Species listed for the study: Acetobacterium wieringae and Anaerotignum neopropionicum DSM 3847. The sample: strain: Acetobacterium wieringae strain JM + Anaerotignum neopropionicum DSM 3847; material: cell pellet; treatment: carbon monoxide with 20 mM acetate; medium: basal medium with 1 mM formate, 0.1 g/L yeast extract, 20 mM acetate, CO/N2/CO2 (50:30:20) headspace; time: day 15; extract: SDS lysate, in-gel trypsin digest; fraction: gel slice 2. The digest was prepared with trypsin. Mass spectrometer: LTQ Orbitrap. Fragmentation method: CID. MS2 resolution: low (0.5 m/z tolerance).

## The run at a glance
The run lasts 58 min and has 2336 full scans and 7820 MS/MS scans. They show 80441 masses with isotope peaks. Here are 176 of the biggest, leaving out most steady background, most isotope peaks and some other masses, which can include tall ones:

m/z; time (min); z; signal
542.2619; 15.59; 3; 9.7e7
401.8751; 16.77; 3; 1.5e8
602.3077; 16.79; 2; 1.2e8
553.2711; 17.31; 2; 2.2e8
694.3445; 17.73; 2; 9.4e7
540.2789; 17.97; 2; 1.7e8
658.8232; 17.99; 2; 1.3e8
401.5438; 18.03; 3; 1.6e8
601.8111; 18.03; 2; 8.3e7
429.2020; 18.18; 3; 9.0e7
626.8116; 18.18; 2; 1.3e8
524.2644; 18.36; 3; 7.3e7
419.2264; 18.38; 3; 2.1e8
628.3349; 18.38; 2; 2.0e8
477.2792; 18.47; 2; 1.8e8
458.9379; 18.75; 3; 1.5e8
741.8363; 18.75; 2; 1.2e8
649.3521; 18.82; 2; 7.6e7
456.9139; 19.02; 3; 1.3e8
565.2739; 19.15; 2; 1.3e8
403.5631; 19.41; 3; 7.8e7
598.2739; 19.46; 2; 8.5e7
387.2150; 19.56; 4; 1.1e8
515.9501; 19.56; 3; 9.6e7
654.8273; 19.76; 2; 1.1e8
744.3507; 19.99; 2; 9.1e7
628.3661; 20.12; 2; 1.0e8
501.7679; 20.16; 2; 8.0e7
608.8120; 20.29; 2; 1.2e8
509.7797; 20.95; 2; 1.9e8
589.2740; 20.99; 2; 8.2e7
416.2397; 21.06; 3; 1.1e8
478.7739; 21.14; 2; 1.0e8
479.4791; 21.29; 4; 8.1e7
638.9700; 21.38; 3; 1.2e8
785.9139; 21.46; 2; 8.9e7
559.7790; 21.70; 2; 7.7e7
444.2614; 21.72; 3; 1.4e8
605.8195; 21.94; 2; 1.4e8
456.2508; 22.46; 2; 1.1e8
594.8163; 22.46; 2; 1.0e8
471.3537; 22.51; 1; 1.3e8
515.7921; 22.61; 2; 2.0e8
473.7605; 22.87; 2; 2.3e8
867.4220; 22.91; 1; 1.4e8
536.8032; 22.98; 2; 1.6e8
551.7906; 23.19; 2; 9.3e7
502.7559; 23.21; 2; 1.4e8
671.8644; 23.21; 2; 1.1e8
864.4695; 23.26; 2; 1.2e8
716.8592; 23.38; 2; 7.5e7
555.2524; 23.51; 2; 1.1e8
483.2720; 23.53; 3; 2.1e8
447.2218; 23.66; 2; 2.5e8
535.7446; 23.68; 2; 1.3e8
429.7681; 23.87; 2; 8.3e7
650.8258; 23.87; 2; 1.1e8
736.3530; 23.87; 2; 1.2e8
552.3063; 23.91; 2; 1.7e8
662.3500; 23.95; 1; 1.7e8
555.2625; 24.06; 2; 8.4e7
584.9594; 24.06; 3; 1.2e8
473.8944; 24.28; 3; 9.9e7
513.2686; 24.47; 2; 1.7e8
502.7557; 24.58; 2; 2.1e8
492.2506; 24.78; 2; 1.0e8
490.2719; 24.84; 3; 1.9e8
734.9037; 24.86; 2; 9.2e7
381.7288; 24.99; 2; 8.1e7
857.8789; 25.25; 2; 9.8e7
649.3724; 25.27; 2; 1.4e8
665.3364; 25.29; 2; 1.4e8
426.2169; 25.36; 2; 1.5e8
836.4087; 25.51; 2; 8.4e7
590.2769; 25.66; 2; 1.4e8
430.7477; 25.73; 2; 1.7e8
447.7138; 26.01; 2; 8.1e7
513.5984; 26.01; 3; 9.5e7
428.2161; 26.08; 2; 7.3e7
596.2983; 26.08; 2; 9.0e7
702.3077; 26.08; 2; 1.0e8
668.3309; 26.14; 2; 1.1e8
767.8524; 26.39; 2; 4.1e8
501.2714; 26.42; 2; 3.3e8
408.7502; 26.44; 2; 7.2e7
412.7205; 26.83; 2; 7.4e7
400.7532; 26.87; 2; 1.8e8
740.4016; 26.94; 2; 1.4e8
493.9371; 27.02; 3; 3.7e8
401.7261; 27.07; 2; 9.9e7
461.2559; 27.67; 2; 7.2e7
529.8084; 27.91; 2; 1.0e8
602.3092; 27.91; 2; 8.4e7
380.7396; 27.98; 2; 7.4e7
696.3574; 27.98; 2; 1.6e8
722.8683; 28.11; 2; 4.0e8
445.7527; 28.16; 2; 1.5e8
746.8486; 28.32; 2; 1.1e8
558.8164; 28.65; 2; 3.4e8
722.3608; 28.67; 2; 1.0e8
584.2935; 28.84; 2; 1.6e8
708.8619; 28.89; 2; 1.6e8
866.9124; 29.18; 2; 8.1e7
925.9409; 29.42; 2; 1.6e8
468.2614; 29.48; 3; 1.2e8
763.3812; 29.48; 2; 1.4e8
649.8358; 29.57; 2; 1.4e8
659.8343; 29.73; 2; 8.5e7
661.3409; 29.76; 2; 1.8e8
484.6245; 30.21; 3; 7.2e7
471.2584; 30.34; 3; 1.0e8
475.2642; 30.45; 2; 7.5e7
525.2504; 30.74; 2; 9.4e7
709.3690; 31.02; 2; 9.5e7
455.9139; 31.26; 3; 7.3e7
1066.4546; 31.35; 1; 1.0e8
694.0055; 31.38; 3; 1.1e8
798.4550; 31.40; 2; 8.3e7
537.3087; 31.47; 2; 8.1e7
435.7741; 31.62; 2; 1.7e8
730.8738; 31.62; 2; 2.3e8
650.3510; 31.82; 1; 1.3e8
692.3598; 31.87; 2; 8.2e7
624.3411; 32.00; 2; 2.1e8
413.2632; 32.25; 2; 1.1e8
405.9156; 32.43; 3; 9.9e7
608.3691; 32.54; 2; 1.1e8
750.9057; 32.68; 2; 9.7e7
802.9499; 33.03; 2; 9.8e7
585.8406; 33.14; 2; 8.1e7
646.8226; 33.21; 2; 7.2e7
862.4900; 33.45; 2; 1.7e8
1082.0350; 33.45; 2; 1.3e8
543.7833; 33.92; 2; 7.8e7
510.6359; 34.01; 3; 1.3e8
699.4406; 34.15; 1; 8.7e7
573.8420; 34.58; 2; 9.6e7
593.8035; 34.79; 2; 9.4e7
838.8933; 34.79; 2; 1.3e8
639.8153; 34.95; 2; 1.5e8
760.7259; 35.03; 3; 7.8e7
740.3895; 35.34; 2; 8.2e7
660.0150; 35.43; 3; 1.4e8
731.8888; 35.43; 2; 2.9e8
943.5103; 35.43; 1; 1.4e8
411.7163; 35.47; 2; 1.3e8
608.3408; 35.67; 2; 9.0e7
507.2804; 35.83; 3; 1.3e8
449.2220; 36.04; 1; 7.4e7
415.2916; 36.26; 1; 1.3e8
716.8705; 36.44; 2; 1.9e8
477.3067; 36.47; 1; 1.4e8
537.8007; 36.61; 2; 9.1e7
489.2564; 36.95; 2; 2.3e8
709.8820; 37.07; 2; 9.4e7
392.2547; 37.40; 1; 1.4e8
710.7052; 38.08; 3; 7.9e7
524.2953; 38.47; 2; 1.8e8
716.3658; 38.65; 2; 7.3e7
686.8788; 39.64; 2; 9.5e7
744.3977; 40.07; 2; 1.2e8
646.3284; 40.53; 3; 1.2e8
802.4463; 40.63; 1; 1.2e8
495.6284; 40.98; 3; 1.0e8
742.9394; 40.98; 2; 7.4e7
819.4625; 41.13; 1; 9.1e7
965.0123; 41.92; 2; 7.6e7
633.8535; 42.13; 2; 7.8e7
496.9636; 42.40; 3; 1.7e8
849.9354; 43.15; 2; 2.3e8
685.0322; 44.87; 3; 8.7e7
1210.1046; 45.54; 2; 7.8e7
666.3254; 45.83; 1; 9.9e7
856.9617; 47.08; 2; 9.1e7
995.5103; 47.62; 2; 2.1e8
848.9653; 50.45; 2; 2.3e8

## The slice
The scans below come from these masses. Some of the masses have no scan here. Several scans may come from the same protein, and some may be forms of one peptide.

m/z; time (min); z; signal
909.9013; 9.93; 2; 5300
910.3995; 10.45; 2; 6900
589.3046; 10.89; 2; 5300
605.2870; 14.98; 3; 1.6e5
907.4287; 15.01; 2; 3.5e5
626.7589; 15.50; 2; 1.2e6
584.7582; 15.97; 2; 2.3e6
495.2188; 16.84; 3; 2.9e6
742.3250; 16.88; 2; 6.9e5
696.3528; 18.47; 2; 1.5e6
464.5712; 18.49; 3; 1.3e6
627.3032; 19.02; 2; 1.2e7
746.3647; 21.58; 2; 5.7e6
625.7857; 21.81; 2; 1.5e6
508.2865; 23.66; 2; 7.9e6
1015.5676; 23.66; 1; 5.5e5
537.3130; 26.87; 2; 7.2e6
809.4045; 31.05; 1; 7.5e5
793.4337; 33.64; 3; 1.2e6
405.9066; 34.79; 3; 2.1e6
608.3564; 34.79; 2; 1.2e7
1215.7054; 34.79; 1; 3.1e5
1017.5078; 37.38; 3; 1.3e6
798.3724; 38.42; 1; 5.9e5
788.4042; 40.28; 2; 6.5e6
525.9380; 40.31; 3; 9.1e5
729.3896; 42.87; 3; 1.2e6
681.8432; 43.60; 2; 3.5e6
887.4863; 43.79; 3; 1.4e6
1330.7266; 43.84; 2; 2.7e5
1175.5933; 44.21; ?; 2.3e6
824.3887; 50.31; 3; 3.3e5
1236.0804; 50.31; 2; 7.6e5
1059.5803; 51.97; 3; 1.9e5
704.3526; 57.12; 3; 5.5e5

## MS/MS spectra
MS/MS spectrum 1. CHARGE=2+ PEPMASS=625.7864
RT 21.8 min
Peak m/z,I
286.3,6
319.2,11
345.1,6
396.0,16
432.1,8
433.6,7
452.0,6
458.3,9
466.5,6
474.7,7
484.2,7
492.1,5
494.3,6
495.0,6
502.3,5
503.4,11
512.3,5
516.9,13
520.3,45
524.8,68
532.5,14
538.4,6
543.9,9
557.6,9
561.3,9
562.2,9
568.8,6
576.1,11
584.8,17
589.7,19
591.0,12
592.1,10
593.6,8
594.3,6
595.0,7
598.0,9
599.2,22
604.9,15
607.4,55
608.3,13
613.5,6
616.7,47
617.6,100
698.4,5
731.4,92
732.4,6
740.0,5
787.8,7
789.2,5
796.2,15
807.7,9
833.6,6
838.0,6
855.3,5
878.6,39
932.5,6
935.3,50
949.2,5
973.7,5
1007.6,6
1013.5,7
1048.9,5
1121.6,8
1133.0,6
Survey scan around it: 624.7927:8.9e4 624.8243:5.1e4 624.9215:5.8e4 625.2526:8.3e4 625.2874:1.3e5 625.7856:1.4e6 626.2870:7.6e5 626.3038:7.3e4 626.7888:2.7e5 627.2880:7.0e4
Fragment ions: 319.2: y3 +DGK, 731.4: y7, 878.6: y8 +F, 935.3: y9 +G, 524.8: y10^2+ +L, 932.5: b9, 520.3: y5 or b5, 616.7: precursor-18^2+, 732.4: y7 13C
Peptide matches:
1. SDLGFNPSNDGK (0.99)

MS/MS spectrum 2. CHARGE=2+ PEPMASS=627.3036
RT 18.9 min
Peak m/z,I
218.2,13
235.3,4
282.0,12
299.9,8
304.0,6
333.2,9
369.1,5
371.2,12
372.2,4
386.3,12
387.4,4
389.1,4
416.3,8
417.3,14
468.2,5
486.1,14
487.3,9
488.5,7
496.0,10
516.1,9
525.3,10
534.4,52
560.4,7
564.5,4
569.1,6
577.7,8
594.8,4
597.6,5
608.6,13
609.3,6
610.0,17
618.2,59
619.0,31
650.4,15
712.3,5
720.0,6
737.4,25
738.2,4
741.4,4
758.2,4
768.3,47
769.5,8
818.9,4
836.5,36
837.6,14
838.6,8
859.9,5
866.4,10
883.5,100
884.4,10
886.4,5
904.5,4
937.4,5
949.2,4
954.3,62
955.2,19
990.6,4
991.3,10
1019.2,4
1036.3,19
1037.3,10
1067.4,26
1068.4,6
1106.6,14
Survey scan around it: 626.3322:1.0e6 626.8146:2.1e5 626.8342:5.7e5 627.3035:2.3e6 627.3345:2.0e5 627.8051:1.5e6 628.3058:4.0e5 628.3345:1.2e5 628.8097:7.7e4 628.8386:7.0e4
Fragment ions: 218.2: y2 +AK, 333.2: y3 +D, 496.0: y4 +Y, 768.3: y7 +GNT, 883.5: y8 +D, 954.3: y9 +A, 1067.4: y10 +L, 534.4: y10^2+, 577.7: y11^2+ +S, 371.2: b4, 486.1: b5 +D, 758.2: b8 +GNT, 1036.3: b10 +YD, 937.4: y9-17, 282.0: b3-18, 468.2: b5-18, 741.4: b8-17, 525.3: y10-18^2+ or b6-18, 618.2: precursor-18^2+, 372.2: b4 13C, 884.4: y8 13C, 955.2: y9 13C, 1037.3: b10 13C, 1068.4: y10 13C
Peptide matches:
1. VSLADGNTYDAK (0.99)

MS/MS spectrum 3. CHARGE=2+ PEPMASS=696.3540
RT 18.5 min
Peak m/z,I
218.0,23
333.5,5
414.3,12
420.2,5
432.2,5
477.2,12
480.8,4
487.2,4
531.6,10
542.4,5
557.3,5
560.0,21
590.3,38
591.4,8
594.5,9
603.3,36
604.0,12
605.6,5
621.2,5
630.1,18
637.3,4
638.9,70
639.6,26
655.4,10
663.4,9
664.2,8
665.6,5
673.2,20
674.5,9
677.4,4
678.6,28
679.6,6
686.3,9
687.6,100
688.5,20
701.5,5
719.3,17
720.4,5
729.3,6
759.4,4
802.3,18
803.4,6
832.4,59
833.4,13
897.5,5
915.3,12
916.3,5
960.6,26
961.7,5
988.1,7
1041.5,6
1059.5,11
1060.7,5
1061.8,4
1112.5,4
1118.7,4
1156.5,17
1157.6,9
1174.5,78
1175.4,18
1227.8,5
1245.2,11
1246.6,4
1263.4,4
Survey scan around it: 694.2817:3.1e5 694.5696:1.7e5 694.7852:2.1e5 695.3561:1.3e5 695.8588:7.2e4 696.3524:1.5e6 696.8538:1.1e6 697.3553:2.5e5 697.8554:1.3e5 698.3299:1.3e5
Fragment ions: 218.0: y2 +AK, 420.2: y4 +SD, 477.2: y5 +G, 590.3: y6 +L, 719.3: y7 +E, 832.4: y8 +L, 960.6: y9 +K, 480.8: y9^2+, 531.6: y10^2+ +T, 603.3: y12^2+ +SG, 638.9: y13^2+ +A, 432.2: b5, 673.2: b7 +KL, 802.3: b8 +E, 915.3: b9 +L, 1059.5: b11 +GS, 1174.5: b12 +D, 542.4: b6-18, 655.4: b7-18, 897.5: b9-18, 1041.5: b11-18, 1156.5: b12-18, 560.0: b6 or y11^2+, 687.6: precursor-18^2+, 591.4: y6 13C, 720.4: y7 13C, 803.4: b8 13C, 833.4: y8 13C, 916.3: b9 13C, 961.7: y9 13C, 1157.6: b12-18 13C, 1175.4: b12 13C
Peptide matches:
1. DASGTKLELGSDAK (0.99)

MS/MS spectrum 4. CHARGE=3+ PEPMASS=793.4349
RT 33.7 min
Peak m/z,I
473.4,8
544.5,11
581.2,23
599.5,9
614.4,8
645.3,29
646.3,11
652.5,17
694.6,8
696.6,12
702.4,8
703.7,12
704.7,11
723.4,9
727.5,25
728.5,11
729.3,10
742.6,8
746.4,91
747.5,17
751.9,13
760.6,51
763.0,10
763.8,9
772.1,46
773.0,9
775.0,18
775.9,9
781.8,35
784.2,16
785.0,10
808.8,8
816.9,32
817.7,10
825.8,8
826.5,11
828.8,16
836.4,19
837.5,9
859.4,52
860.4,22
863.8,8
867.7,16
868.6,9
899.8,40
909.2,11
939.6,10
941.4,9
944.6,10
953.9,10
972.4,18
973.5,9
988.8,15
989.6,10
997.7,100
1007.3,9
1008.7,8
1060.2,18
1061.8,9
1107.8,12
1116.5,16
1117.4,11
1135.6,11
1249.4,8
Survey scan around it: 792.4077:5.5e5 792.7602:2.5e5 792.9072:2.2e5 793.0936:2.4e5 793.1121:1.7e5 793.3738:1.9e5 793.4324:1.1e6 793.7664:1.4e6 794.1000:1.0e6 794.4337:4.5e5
Fragment ions: none made
Peptide matches: unassigned

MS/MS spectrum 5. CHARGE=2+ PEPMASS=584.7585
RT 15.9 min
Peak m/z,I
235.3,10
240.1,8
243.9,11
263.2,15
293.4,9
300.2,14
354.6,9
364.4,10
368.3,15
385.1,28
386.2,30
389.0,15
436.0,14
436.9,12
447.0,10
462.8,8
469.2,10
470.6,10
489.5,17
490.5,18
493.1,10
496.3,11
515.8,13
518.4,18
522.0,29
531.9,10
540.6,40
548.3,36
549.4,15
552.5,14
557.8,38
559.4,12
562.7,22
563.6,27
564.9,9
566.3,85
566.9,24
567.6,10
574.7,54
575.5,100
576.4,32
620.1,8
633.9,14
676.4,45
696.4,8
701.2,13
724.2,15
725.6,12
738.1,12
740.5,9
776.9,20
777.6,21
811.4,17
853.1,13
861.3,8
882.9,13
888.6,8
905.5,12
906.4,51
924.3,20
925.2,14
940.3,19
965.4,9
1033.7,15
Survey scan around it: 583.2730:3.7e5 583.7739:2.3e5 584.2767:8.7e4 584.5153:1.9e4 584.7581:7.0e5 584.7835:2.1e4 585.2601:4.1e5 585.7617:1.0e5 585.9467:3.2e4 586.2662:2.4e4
Fragment ions: 518.4: y4, 575.5: y5 +G, 676.4: y6 +T, 777.6: y7 +T, 906.4: y8 +E, 263.2: b2 +FD, 493.1: b4 +ET, 235.3: a2, 364.4: a3, 576.4: y5 13C
Peptide matches:
1. FDETTGEVDR (0.99)

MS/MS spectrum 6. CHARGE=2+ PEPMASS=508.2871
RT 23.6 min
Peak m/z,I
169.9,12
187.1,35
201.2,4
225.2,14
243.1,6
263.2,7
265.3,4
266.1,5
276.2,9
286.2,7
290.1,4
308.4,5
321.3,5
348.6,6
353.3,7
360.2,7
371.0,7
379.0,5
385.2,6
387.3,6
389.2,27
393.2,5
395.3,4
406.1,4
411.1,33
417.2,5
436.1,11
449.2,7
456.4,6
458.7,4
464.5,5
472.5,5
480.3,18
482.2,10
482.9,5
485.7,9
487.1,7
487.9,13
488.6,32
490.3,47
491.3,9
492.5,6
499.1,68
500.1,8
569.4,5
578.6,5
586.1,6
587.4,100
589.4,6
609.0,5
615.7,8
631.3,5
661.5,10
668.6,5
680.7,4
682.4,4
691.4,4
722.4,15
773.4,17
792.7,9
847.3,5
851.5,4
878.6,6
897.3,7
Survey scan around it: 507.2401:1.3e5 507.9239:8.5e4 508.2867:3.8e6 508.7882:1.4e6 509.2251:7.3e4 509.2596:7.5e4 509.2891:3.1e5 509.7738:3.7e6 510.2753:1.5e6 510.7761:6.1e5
Fragment ions: 276.2: y2 +EK, 389.2: y3 +I, 488.6: y4 +V, 587.4: y5 +V, 773.4: y7 +GE, 243.1: b2 +EI, 569.4: y5-18, 225.2: b2-18, 411.1: b4-18, 722.4: b7-18, 851.5: b8-18, 499.1: precursor-18^2+
Peptide matches:
1. EIGEVVIEK (0.98)

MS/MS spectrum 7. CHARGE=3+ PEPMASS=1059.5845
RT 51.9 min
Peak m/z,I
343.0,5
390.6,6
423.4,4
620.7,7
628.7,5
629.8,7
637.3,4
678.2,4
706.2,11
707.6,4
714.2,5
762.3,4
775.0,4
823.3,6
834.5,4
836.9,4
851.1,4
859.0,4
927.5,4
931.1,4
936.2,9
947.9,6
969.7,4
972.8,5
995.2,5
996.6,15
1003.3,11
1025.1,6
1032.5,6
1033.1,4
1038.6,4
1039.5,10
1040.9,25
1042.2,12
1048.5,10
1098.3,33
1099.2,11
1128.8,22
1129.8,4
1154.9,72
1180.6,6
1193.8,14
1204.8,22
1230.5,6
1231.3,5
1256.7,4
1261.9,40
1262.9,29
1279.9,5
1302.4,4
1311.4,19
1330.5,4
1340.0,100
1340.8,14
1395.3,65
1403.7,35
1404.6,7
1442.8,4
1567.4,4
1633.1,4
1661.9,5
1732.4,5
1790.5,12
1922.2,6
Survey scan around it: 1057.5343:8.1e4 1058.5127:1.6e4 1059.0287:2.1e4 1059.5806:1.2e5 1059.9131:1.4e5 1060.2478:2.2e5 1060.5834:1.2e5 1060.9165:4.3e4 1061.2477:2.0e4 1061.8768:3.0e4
Fragment ions: 706.2: y6, 1128.8: y10, 1256.7: y11 +K, 714.2: y13^2+ +AV, 927.5: y17^2+, 1040.9: y19^2+ +IN, 1098.3: y20^2+ +N, 1154.9: y21^2+ +L, 1261.9: y23^2+ +DV, 1311.4: y24^2+ +V, 1340.0: y25^2+ +G, 1403.7: y26^2+ +Q, 936.2: y26^3+, 1003.3: y28^3+ +TV, 1025.1: b20^2+, 1302.4: y24-18^2+, 637.3: b7-18, 1129.8: y10 13C
Peptide matches:
1. VATVQGVDVLNINELANAVKPIVLPGEEM(ox)K (0.98)

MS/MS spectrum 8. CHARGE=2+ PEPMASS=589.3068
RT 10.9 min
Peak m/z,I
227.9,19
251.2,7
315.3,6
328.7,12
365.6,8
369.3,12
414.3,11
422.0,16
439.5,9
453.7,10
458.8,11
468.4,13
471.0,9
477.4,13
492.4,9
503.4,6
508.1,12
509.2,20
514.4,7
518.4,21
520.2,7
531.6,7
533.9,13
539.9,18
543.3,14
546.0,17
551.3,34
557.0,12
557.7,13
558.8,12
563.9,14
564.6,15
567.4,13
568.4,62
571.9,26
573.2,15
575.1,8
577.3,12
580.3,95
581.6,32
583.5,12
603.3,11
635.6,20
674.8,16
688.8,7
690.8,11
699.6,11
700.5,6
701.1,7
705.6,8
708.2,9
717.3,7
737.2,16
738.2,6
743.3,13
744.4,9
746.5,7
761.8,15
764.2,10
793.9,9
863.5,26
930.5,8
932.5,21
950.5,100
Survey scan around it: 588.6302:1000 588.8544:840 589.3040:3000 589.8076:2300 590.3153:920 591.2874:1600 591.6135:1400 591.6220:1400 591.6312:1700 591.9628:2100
Fragment ions: 477.4: y5, 764.2: y8 +EAS, 863.5: y9 +V, 950.5: y10 +S, 539.9: y11^2+ +Q, 315.3: b3 +VQS, 414.3: b4 +V, 543.3: b5 +E, 701.1: b7 +AS, 930.5: b10 +GTA, 746.5: y8-18, 932.5: y10-18, 580.3: precursor-18^2+
Peptide matches:
1. VQSVEASGTATK (0.99)

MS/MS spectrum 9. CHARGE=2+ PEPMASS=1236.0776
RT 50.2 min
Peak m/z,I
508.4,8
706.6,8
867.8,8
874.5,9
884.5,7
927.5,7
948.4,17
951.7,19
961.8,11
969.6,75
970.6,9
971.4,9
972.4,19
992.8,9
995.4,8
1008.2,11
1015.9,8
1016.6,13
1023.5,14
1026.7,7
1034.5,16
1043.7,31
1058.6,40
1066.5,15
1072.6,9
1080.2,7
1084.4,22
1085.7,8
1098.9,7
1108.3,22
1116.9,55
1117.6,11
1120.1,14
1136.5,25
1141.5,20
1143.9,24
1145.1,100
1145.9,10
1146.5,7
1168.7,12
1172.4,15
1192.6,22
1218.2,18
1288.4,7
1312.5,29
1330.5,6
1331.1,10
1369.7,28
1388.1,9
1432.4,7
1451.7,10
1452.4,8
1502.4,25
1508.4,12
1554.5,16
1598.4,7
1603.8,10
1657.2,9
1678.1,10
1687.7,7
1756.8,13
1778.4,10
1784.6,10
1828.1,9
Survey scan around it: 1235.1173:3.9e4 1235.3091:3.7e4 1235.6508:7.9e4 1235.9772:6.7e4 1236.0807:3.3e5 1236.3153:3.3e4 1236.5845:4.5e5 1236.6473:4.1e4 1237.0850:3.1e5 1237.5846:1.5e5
Fragment ions: 969.6: y9, 1084.4: y10 +D, 1141.5: y11 +G, 1330.5: b13, 1008.2: b20^2+, 1043.7: b21^2+ +A, 1116.9: b22^2+ +F, 1066.5: y10-18, 971.4: b10-18, 1369.7: y13 or b14-18, 970.6: y9 13C
Peptide matches:
1. DVETALTSTALDLGDPGKDDAFGY (0.90)

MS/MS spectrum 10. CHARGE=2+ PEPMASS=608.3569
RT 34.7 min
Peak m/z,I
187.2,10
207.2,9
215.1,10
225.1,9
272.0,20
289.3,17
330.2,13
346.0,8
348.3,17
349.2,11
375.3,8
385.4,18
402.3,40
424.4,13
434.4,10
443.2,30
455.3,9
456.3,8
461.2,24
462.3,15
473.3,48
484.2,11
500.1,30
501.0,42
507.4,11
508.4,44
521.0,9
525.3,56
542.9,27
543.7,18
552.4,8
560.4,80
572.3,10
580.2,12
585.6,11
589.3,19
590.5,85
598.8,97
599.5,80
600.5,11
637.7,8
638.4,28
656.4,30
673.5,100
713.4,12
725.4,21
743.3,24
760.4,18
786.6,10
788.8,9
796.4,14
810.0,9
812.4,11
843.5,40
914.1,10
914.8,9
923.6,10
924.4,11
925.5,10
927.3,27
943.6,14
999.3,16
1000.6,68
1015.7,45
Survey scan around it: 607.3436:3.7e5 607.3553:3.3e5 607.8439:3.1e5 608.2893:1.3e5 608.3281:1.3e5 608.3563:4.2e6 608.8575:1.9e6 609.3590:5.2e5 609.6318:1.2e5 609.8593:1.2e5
Fragment ions: 289.3: y2 +NR, 402.3: y3 +L, 473.3: y4 +A, 560.4: y5 +S, 673.5: y6 +I, 786.6: y7 +I, 843.5: y8 +G, 1015.7: y10 +TA, 508.4: y10^2+, 656.4: b7, 743.3: b8 +S, 455.3: y4-18, 525.3: b6-18, 638.4: b7-18, 725.4: b8-18, 599.5: precursor-18^2+
Peptide matches:
1. TVTAGIISALNR (0.99)

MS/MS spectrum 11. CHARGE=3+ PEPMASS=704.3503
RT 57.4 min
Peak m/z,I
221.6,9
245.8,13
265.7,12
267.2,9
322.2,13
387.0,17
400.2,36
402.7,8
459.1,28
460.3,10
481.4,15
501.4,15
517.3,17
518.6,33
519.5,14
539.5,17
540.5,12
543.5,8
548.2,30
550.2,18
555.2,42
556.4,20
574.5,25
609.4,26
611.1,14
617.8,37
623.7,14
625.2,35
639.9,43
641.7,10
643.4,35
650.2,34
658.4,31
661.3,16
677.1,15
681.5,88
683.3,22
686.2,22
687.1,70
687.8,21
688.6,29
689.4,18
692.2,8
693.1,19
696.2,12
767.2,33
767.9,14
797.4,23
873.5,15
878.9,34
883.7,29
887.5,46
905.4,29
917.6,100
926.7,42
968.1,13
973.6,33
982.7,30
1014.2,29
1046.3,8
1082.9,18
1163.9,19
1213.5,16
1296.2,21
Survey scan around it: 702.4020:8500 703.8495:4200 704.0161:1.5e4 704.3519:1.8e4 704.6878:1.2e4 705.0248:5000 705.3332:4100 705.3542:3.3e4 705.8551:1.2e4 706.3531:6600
Fragment ions: none made
Peptide matches: unknown

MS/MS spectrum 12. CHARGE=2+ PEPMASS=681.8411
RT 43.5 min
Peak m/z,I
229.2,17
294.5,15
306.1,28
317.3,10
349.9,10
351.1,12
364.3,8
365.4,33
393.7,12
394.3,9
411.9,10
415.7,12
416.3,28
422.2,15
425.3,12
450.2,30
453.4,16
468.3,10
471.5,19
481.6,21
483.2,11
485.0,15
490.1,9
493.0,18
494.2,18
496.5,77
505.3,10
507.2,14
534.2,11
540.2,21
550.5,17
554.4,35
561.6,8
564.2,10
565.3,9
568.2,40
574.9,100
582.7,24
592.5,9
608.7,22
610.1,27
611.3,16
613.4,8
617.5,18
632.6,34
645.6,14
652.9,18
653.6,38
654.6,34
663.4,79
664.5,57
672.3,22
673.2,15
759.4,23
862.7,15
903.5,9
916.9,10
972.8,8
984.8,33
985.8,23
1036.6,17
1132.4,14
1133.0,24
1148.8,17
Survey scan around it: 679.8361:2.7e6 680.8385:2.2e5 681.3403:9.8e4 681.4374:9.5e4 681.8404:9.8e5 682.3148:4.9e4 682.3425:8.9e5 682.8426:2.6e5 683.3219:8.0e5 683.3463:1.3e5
Fragment ions: none made
Peptide matches: no reliable match

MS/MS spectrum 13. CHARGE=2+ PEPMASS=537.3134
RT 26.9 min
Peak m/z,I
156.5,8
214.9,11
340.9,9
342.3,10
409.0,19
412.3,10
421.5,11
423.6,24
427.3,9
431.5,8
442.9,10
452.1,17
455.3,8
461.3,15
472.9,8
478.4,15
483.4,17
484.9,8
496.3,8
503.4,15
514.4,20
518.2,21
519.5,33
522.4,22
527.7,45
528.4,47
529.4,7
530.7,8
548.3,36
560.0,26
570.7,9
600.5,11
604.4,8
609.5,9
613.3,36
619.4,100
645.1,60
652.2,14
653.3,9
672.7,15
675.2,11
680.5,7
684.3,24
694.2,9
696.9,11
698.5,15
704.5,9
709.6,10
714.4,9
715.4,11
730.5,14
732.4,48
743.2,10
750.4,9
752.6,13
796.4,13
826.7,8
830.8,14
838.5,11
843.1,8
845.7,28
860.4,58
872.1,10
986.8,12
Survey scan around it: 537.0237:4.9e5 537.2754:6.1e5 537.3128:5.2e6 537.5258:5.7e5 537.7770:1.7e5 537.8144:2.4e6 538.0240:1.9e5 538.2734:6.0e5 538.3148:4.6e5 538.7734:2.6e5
Fragment ions: 461.3: y5, 548.3: y6 +S, 619.4: y7 +A, 732.4: y8 +I, 845.7: y9 +I, 342.3: b3 +IDI, 455.3: b4 +I, 613.3: b6 +AS, 714.4: y8-18, 715.4: y8-17, 427.3: a4, 528.4: precursor-18^2+
Peptide matches:
1. IDIIASGGISK (0.99)

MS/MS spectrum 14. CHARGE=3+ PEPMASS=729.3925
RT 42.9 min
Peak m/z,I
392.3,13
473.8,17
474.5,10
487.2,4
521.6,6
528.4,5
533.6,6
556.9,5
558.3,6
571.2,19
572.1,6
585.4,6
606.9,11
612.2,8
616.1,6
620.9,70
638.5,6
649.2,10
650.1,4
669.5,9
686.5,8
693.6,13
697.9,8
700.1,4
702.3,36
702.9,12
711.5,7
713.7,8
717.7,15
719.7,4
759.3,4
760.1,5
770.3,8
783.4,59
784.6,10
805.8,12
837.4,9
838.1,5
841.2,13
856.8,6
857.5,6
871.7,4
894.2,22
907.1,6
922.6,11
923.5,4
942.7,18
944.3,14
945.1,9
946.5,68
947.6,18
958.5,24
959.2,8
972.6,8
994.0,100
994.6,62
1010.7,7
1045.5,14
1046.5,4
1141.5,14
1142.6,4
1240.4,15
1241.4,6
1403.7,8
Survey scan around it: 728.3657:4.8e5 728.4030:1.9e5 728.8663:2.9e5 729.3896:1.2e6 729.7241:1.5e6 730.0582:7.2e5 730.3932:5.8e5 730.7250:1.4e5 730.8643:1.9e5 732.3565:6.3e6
Fragment ions: 686.5: y6, 783.4: y7 +P, 392.3: y7^2+, 946.5: y8 +Y, 473.8: y8^2+, 1045.5: y9 +V, 759.3: y13^2+, 837.4: y14^2+ +R, 894.2: y15^2+ +I, 958.5: y16^2+ +E, 994.0: y17^2+ +A, 1141.5: b10, 571.2: b10^2+, 1240.4: b11 +V, 620.9: b11^2+, 702.3: b12^2+ +Y, 856.8: b15^2+ +PLV, 669.5: b6 or y6-17, 784.6: y7 13C, 947.6: y8 13C, 1046.5: y9 13C, 1142.6: b10 13C, 1241.4: b11 13C
Peptide matches:
1. AQAEIRPDEMVYPLVVIDK (0.99)

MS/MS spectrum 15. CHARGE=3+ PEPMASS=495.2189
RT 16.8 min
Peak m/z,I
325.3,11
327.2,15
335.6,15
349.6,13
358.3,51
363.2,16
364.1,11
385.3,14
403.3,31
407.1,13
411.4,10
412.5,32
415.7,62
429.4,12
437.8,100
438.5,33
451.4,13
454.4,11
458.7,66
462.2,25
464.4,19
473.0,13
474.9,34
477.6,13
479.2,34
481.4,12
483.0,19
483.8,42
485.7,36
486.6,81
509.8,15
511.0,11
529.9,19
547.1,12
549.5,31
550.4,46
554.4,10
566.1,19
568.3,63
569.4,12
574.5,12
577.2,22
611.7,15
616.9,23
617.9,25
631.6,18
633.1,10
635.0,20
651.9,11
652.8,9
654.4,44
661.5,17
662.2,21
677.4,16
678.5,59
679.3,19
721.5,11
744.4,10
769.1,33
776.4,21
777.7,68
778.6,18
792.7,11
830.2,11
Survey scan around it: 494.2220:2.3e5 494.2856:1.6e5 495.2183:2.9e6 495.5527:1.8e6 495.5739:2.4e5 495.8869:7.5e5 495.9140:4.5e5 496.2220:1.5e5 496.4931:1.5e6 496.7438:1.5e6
Fragment ions: 654.4: y5, 385.3: y6^2+ +D, 458.7: y7^2+ +F, 325.3: b3 +RPA, 568.3: b5 +EN, 358.3: b6^2+ +F, 415.7: b7^2+ +D, 473.0: b8^2+ +N, 554.4: b9^2+ +Y, 611.7: b10^2+ +D, 569.4: b5 13C
Peptide matches:
1. RPAENFDNYDDK (0.98)

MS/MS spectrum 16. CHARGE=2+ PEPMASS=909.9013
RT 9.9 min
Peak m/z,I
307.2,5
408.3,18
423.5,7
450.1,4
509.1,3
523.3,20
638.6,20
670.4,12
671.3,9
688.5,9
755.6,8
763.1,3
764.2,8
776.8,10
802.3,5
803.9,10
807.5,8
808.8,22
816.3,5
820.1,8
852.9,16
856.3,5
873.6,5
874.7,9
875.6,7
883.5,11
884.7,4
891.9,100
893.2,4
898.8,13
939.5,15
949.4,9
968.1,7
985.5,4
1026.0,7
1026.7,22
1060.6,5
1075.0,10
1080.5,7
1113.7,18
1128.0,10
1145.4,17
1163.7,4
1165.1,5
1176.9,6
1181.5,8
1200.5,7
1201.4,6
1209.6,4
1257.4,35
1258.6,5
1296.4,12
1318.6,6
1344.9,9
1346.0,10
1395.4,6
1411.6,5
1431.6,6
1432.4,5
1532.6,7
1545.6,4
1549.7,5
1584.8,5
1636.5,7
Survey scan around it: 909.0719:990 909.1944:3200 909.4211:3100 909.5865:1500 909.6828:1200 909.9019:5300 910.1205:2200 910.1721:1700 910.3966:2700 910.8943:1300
Fragment ions: 408.3: y4, 523.3: y5 +D, 638.6: y6 +D, 939.5: y9 +STI, 1026.7: y10 +S, 1113.7: y11 +S, 1200.5: y12 +S, 1257.4: y13 +G, 1344.9: y14 +S, 1431.6: y15 +S, 1411.6: b15, 688.5: b8-18, 949.4: b11-18, 1163.7: b13-18, 1201.4: y12 13C, 1432.4: y15 13C
Peptide matches:
1. TTANSSGSSSSTIDDSSSK (0.99)

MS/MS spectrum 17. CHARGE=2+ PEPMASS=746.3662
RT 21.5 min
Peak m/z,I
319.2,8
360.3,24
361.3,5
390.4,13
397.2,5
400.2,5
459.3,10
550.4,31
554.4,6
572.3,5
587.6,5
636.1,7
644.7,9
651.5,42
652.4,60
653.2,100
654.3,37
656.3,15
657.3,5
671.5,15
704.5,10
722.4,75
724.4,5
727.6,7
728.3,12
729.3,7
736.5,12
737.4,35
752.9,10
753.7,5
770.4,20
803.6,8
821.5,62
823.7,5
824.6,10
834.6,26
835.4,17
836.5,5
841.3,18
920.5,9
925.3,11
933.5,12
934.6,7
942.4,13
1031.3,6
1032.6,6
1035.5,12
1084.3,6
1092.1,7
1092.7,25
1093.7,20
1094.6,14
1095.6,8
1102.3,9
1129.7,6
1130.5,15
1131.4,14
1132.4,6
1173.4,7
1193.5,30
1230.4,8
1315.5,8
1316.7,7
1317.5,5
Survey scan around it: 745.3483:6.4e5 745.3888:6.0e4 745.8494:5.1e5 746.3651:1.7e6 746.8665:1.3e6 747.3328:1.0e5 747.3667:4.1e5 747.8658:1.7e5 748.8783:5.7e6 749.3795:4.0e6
Fragment ions: 319.2: y3 +GSR, 390.4: y4 +A, 550.4: y5 +C(cam), 651.5: y6 +T, 722.4: y7 +A, 821.5: y8 +V, 920.5: y9 +V, 1035.5: y10 +D, 1092.7: y11 +G, 1193.5: y12 +T, 400.2: b4, 572.3: b6 +GD, 671.5: b7 +V, 770.4: b8 +V, 841.3: b9 +A, 942.4: b10 +T, 704.5: y7-18, 803.6: y8-18, 554.4: b6-18, 824.6: b9-17, 737.4: precursor-18^2+, 1093.7: y11 13C
Peptide matches:
1. ANITGDVVATC(cam)AGSR (0.99)

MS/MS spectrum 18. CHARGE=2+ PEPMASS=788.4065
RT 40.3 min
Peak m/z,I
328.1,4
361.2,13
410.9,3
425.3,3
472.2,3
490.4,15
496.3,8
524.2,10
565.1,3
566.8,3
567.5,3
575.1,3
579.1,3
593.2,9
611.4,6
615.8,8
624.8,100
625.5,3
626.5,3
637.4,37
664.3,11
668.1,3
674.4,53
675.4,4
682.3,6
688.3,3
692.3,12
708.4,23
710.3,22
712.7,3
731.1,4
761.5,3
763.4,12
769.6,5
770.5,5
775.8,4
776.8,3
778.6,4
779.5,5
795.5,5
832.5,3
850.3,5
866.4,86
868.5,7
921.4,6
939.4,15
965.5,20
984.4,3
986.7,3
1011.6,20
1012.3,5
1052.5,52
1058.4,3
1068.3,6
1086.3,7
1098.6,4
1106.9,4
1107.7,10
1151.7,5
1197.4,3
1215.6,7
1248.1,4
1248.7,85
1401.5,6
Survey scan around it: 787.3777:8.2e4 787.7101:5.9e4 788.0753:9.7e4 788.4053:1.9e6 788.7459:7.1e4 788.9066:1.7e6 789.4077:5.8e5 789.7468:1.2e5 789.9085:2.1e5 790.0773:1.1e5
Fragment ions: 361.2: y3 +GER, 490.4: y4 +E, 637.4: y5 +F, 708.4: y6 +A, 795.5: y7 +S, 866.4: y8 +A, 965.5: y9 +V, 1052.5: y10 +S, 1151.7: y11 +V, 1248.7: y12 +P, 624.8: y12^2+, 674.4: y13^2+ +V, 328.1: b3 +IDV, 425.3: b4 +P, 524.2: b5 +V, 611.4: b6 +S, 710.3: b7 +V, 868.5: b9 +AS, 939.4: b10 +A, 1215.6: b12 +FE, 472.2: y4-18, 615.8: y12-18^2+, 593.2: b6-18, 692.3: b7-18, 763.4: b8-18, 850.3: b9-18, 921.4: b10-18, 496.3: a5, 779.5: precursor-18^2+
Peptide matches:
1. IDVPVSVASAFEGER (0.99)

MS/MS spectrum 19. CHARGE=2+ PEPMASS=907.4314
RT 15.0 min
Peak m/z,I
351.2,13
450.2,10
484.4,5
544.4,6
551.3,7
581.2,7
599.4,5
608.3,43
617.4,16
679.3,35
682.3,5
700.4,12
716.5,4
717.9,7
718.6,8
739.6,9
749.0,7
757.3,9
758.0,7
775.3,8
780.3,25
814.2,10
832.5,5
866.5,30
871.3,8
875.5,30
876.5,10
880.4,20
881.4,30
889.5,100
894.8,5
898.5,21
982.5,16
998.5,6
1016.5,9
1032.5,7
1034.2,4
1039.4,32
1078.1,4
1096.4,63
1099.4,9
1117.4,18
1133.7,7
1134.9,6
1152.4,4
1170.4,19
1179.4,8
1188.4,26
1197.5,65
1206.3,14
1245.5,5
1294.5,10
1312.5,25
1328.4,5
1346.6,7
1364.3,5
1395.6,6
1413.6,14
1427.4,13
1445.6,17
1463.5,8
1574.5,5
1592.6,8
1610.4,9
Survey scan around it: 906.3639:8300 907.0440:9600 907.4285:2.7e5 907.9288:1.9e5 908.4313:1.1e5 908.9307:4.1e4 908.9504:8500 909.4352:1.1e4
Fragment ions: 351.2: y3 +M(ox)GK, 450.2: y4 +V, 551.3: y5 +T, 608.3: y6 +G, 679.3: y7 +A, 780.3: y8 +T, 881.4: y9 +T, 982.5: y10 +T, 1039.4: y11 +G, 1096.4: y12 +G, 1197.5: y13 +T, 1312.5: y14 +D, 1413.6: y15 +T, 758.0: y16^2+ +T, 617.4: b6, 775.3: b8 +TG, 832.5: b9 +G, 1179.4: y13-18, 1294.5: y14-18, 1395.6: y15-18, 749.0: y16-18^2+, 700.4: b7-18, 757.3: b8-18, 1117.4: b12-18, 1245.5: b14-18, 1346.6: b15-18, 1445.6: b16-18, 898.5: precursor-18^2+
Peptide matches:
1. LGETTDTGGTTTAGTVM(ox)GK (0.99)

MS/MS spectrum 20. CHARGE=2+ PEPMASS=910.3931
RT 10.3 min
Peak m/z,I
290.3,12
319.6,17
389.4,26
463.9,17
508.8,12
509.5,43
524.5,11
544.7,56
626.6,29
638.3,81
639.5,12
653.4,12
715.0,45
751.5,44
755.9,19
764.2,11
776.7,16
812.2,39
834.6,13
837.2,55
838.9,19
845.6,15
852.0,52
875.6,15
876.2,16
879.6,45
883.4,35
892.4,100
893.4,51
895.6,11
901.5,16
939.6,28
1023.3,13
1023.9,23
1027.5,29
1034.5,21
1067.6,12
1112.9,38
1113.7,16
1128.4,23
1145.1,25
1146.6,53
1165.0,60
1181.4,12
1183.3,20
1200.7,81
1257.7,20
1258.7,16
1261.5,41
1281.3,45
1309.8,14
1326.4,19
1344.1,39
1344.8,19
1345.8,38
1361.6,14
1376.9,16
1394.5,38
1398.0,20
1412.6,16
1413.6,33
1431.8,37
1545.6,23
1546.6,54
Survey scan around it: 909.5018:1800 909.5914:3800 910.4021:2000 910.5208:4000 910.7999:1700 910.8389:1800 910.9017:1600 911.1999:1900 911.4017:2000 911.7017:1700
Relative to scan 16, this peptide measures about 0.98 Da heavier. Shared peaks include that scan's y6, y9, y12, y13, y14 and y15.
Fragment ions: 638.3: y6, 751.5: y7 +I, 939.6: y9 +ST, 1200.7: y12 +SSS, 1257.7: y13 +G, 1344.8: y14 +S, 1431.8: y15 +S, 1546.6: y16 +N(deam), 389.4: b4, 1412.6: b15, 1394.5: b15-18, 901.5: precursor-18^2+, 639.5: y6 13C, 1258.7: y13 13C
Peptide matches:
1. TTAN(deam)SSGSSSSTIDDSSSK (0.60)
2. TTANSSGSSSSTIDDSSSK with an M+1 precursor (0.35)
A deamidated peptide is hard to tell from a heavier isotope of the unmodified one.

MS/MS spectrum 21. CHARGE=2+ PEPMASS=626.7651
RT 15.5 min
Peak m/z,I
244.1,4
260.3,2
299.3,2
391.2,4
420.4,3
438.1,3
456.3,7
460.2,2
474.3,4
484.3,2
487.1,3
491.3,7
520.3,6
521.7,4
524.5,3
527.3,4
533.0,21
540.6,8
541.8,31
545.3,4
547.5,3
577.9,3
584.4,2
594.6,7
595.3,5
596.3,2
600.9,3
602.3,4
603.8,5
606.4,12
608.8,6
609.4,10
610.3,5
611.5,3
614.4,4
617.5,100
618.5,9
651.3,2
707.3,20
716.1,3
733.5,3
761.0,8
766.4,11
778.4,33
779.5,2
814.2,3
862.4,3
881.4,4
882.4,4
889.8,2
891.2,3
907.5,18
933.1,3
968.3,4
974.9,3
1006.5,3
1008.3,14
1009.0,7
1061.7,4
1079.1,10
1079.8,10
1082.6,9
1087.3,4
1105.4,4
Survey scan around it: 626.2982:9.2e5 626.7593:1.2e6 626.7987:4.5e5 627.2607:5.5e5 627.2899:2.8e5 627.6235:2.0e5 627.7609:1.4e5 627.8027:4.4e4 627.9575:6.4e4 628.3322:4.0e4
Fragment ions: none made
Peptide matches: none found

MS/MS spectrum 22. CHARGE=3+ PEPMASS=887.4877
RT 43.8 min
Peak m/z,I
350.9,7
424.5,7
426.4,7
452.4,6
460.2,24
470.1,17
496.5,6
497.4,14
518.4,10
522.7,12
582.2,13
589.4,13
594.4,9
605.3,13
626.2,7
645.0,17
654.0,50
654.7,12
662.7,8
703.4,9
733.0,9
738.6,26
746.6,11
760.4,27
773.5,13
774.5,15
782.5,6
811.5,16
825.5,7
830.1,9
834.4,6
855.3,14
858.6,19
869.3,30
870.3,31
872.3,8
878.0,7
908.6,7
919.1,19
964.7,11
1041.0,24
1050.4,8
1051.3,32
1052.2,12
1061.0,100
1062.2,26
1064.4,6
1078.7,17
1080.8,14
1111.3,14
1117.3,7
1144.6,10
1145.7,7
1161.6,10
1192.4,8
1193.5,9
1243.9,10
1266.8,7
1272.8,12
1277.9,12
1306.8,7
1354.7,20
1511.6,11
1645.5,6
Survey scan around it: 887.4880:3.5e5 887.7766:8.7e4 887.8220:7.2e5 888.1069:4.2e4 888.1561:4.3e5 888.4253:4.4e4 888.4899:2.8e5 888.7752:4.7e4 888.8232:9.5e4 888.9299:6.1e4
Fragment ions: 605.3: y11^2+, 1306.8: y12 +P, 654.0: y12^2+, 870.3: y16^2+, 1061.0: y20^2+, 738.6: b8, 825.5: b9 +S, 518.4: b11^2+ +PL, 1354.7: b14 +FTA, 1243.9: b25^2+, 811.5: y7-18, 964.7: b20-18^2+
Peptide matches:
1. GAVNVVPTSPLFTAPPIAVNTNEPVR (0.90)

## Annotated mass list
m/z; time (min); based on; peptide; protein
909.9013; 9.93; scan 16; TTANSSGSSSSTIDDSSSK; Endo-1,4-beta-xylanase A (A0A136WAY2)
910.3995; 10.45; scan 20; TTAN(deam)SSGSSSSTIDDSSSK (uncertain); Endo-1,4-beta-xylanase A (A0A136WAY2)
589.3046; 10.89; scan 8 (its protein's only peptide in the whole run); VQSVEASGTATK; pdhD (rests on one peptide)
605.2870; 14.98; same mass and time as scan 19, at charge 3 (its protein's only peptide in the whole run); LGETTDTGGTTTAGTVM(ox)GK; BppU N-terminal domain-containing protein (A0A136WG25) (rests on one peptide)
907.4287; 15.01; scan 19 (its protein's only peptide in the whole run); LGETTDTGGTTTAGTVM(ox)GK; BppU N-terminal domain-containing protein (A0A136WG25) (rests on one peptide)
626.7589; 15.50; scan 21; not assigned; -
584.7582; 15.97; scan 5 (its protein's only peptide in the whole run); FDETTGEVDR; Flagellin N-terminal domain-containing protein (A0A5D0WQ52) (rests on one peptide)
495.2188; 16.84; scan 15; RPAENFDNYDDK; Kynurenine formamidase (A0A136WCL2)
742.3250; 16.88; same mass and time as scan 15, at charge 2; RPAENFDNYDDK; Kynurenine formamidase (A0A136WCL2)
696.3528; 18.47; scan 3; DASGTKLELGSDAK; Endo-1,4-beta-xylanase A (A0A136WAY2)
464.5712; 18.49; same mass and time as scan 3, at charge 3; DASGTKLELGSDAK; Endo-1,4-beta-xylanase A (A0A136WAY2)
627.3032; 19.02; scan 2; VSLADGNTYDAK; hhoB
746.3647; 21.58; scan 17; ANITGDVVATC(cam)AGSR; Endo-1,4-beta-xylanase A (A0A136WAY2)
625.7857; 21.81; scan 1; SDLGFNPSNDGK; frr
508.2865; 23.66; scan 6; EIGEVVIEK; Endo-1,4-beta-xylanase A (A0A136WAY2)
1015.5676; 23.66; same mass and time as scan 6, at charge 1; EIGEVVIEK; Endo-1,4-beta-xylanase A (A0A136WAY2)
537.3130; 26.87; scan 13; IDIIASGGISK; hisA
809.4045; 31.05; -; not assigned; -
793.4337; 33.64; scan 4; not assigned; -
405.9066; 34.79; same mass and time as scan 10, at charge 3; TVTAGIISALNR; hhoB
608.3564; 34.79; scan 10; TVTAGIISALNR; hhoB
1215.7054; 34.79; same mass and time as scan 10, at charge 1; TVTAGIISALNR; hhoB
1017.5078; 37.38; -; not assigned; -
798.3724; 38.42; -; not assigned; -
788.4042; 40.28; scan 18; IDVPVSVASAFEGER; CO-methylating acetyl-CoA synthase (A0A1F2PET3)
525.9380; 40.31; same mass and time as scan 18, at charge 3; IDVPVSVASAFEGER; CO-methylating acetyl-CoA synthase (A0A1F2PET3)
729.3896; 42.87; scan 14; AQAEIRPDEMVYPLVVIDK; Kynurenine formamidase (A0A136WCL2)
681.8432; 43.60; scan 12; not assigned; -
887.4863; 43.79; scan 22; GAVNVVPTSPLFTAPPIAVNTNEPVR; Endo-1,4-beta-xylanase A (A0A136WAY2)
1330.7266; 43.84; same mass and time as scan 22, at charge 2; GAVNVVPTSPLFTAPPIAVNTNEPVR; Endo-1,4-beta-xylanase A (A0A136WAY2)
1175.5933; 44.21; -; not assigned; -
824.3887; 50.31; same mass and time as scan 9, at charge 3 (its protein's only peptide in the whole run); DVETALTSTALDLGDPGKDDAFGY; S8 family serine peptidase (A0A5D0WNY3) (rests on one peptide)
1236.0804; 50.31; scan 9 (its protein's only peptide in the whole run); DVETALTSTALDLGDPGKDDAFGY; S8 family serine peptidase (A0A5D0WNY3) (rests on one peptide)
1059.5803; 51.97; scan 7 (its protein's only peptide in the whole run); VATVQGVDVLNINELANAVKPIVLPGEEM(ox)K; PIN/TRAM domain-containing protein (A0A5D0WK73) (rests on one peptide)
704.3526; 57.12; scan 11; not assigned; -

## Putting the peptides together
- Scans 2 and 10: 2 peptides of PDZ domain-containing protein (hhoB, A0A1F2PLH3, Acetobacterium wieringae). These scans cover residues 123-134 and 185-196 of its 367 residues.
- Scans 3, 6, 16, 17, 20 and 22: 5 peptides of Endo-1,4-beta-xylanase A (xynA1_11, A0A136WAY2, Anaerotignum neopropionicum). These scans cover residues 345-367, 418-436, 464-478 and 565-590 of its 1477 residues.
- Scans 14 and 15: 2 peptides of Kynurenine formamidase (kynB_2, A0A136WCL2, Anaerotignum neopropionicum). These scans cover residues 80-98 and 140-151 of its 250 residues.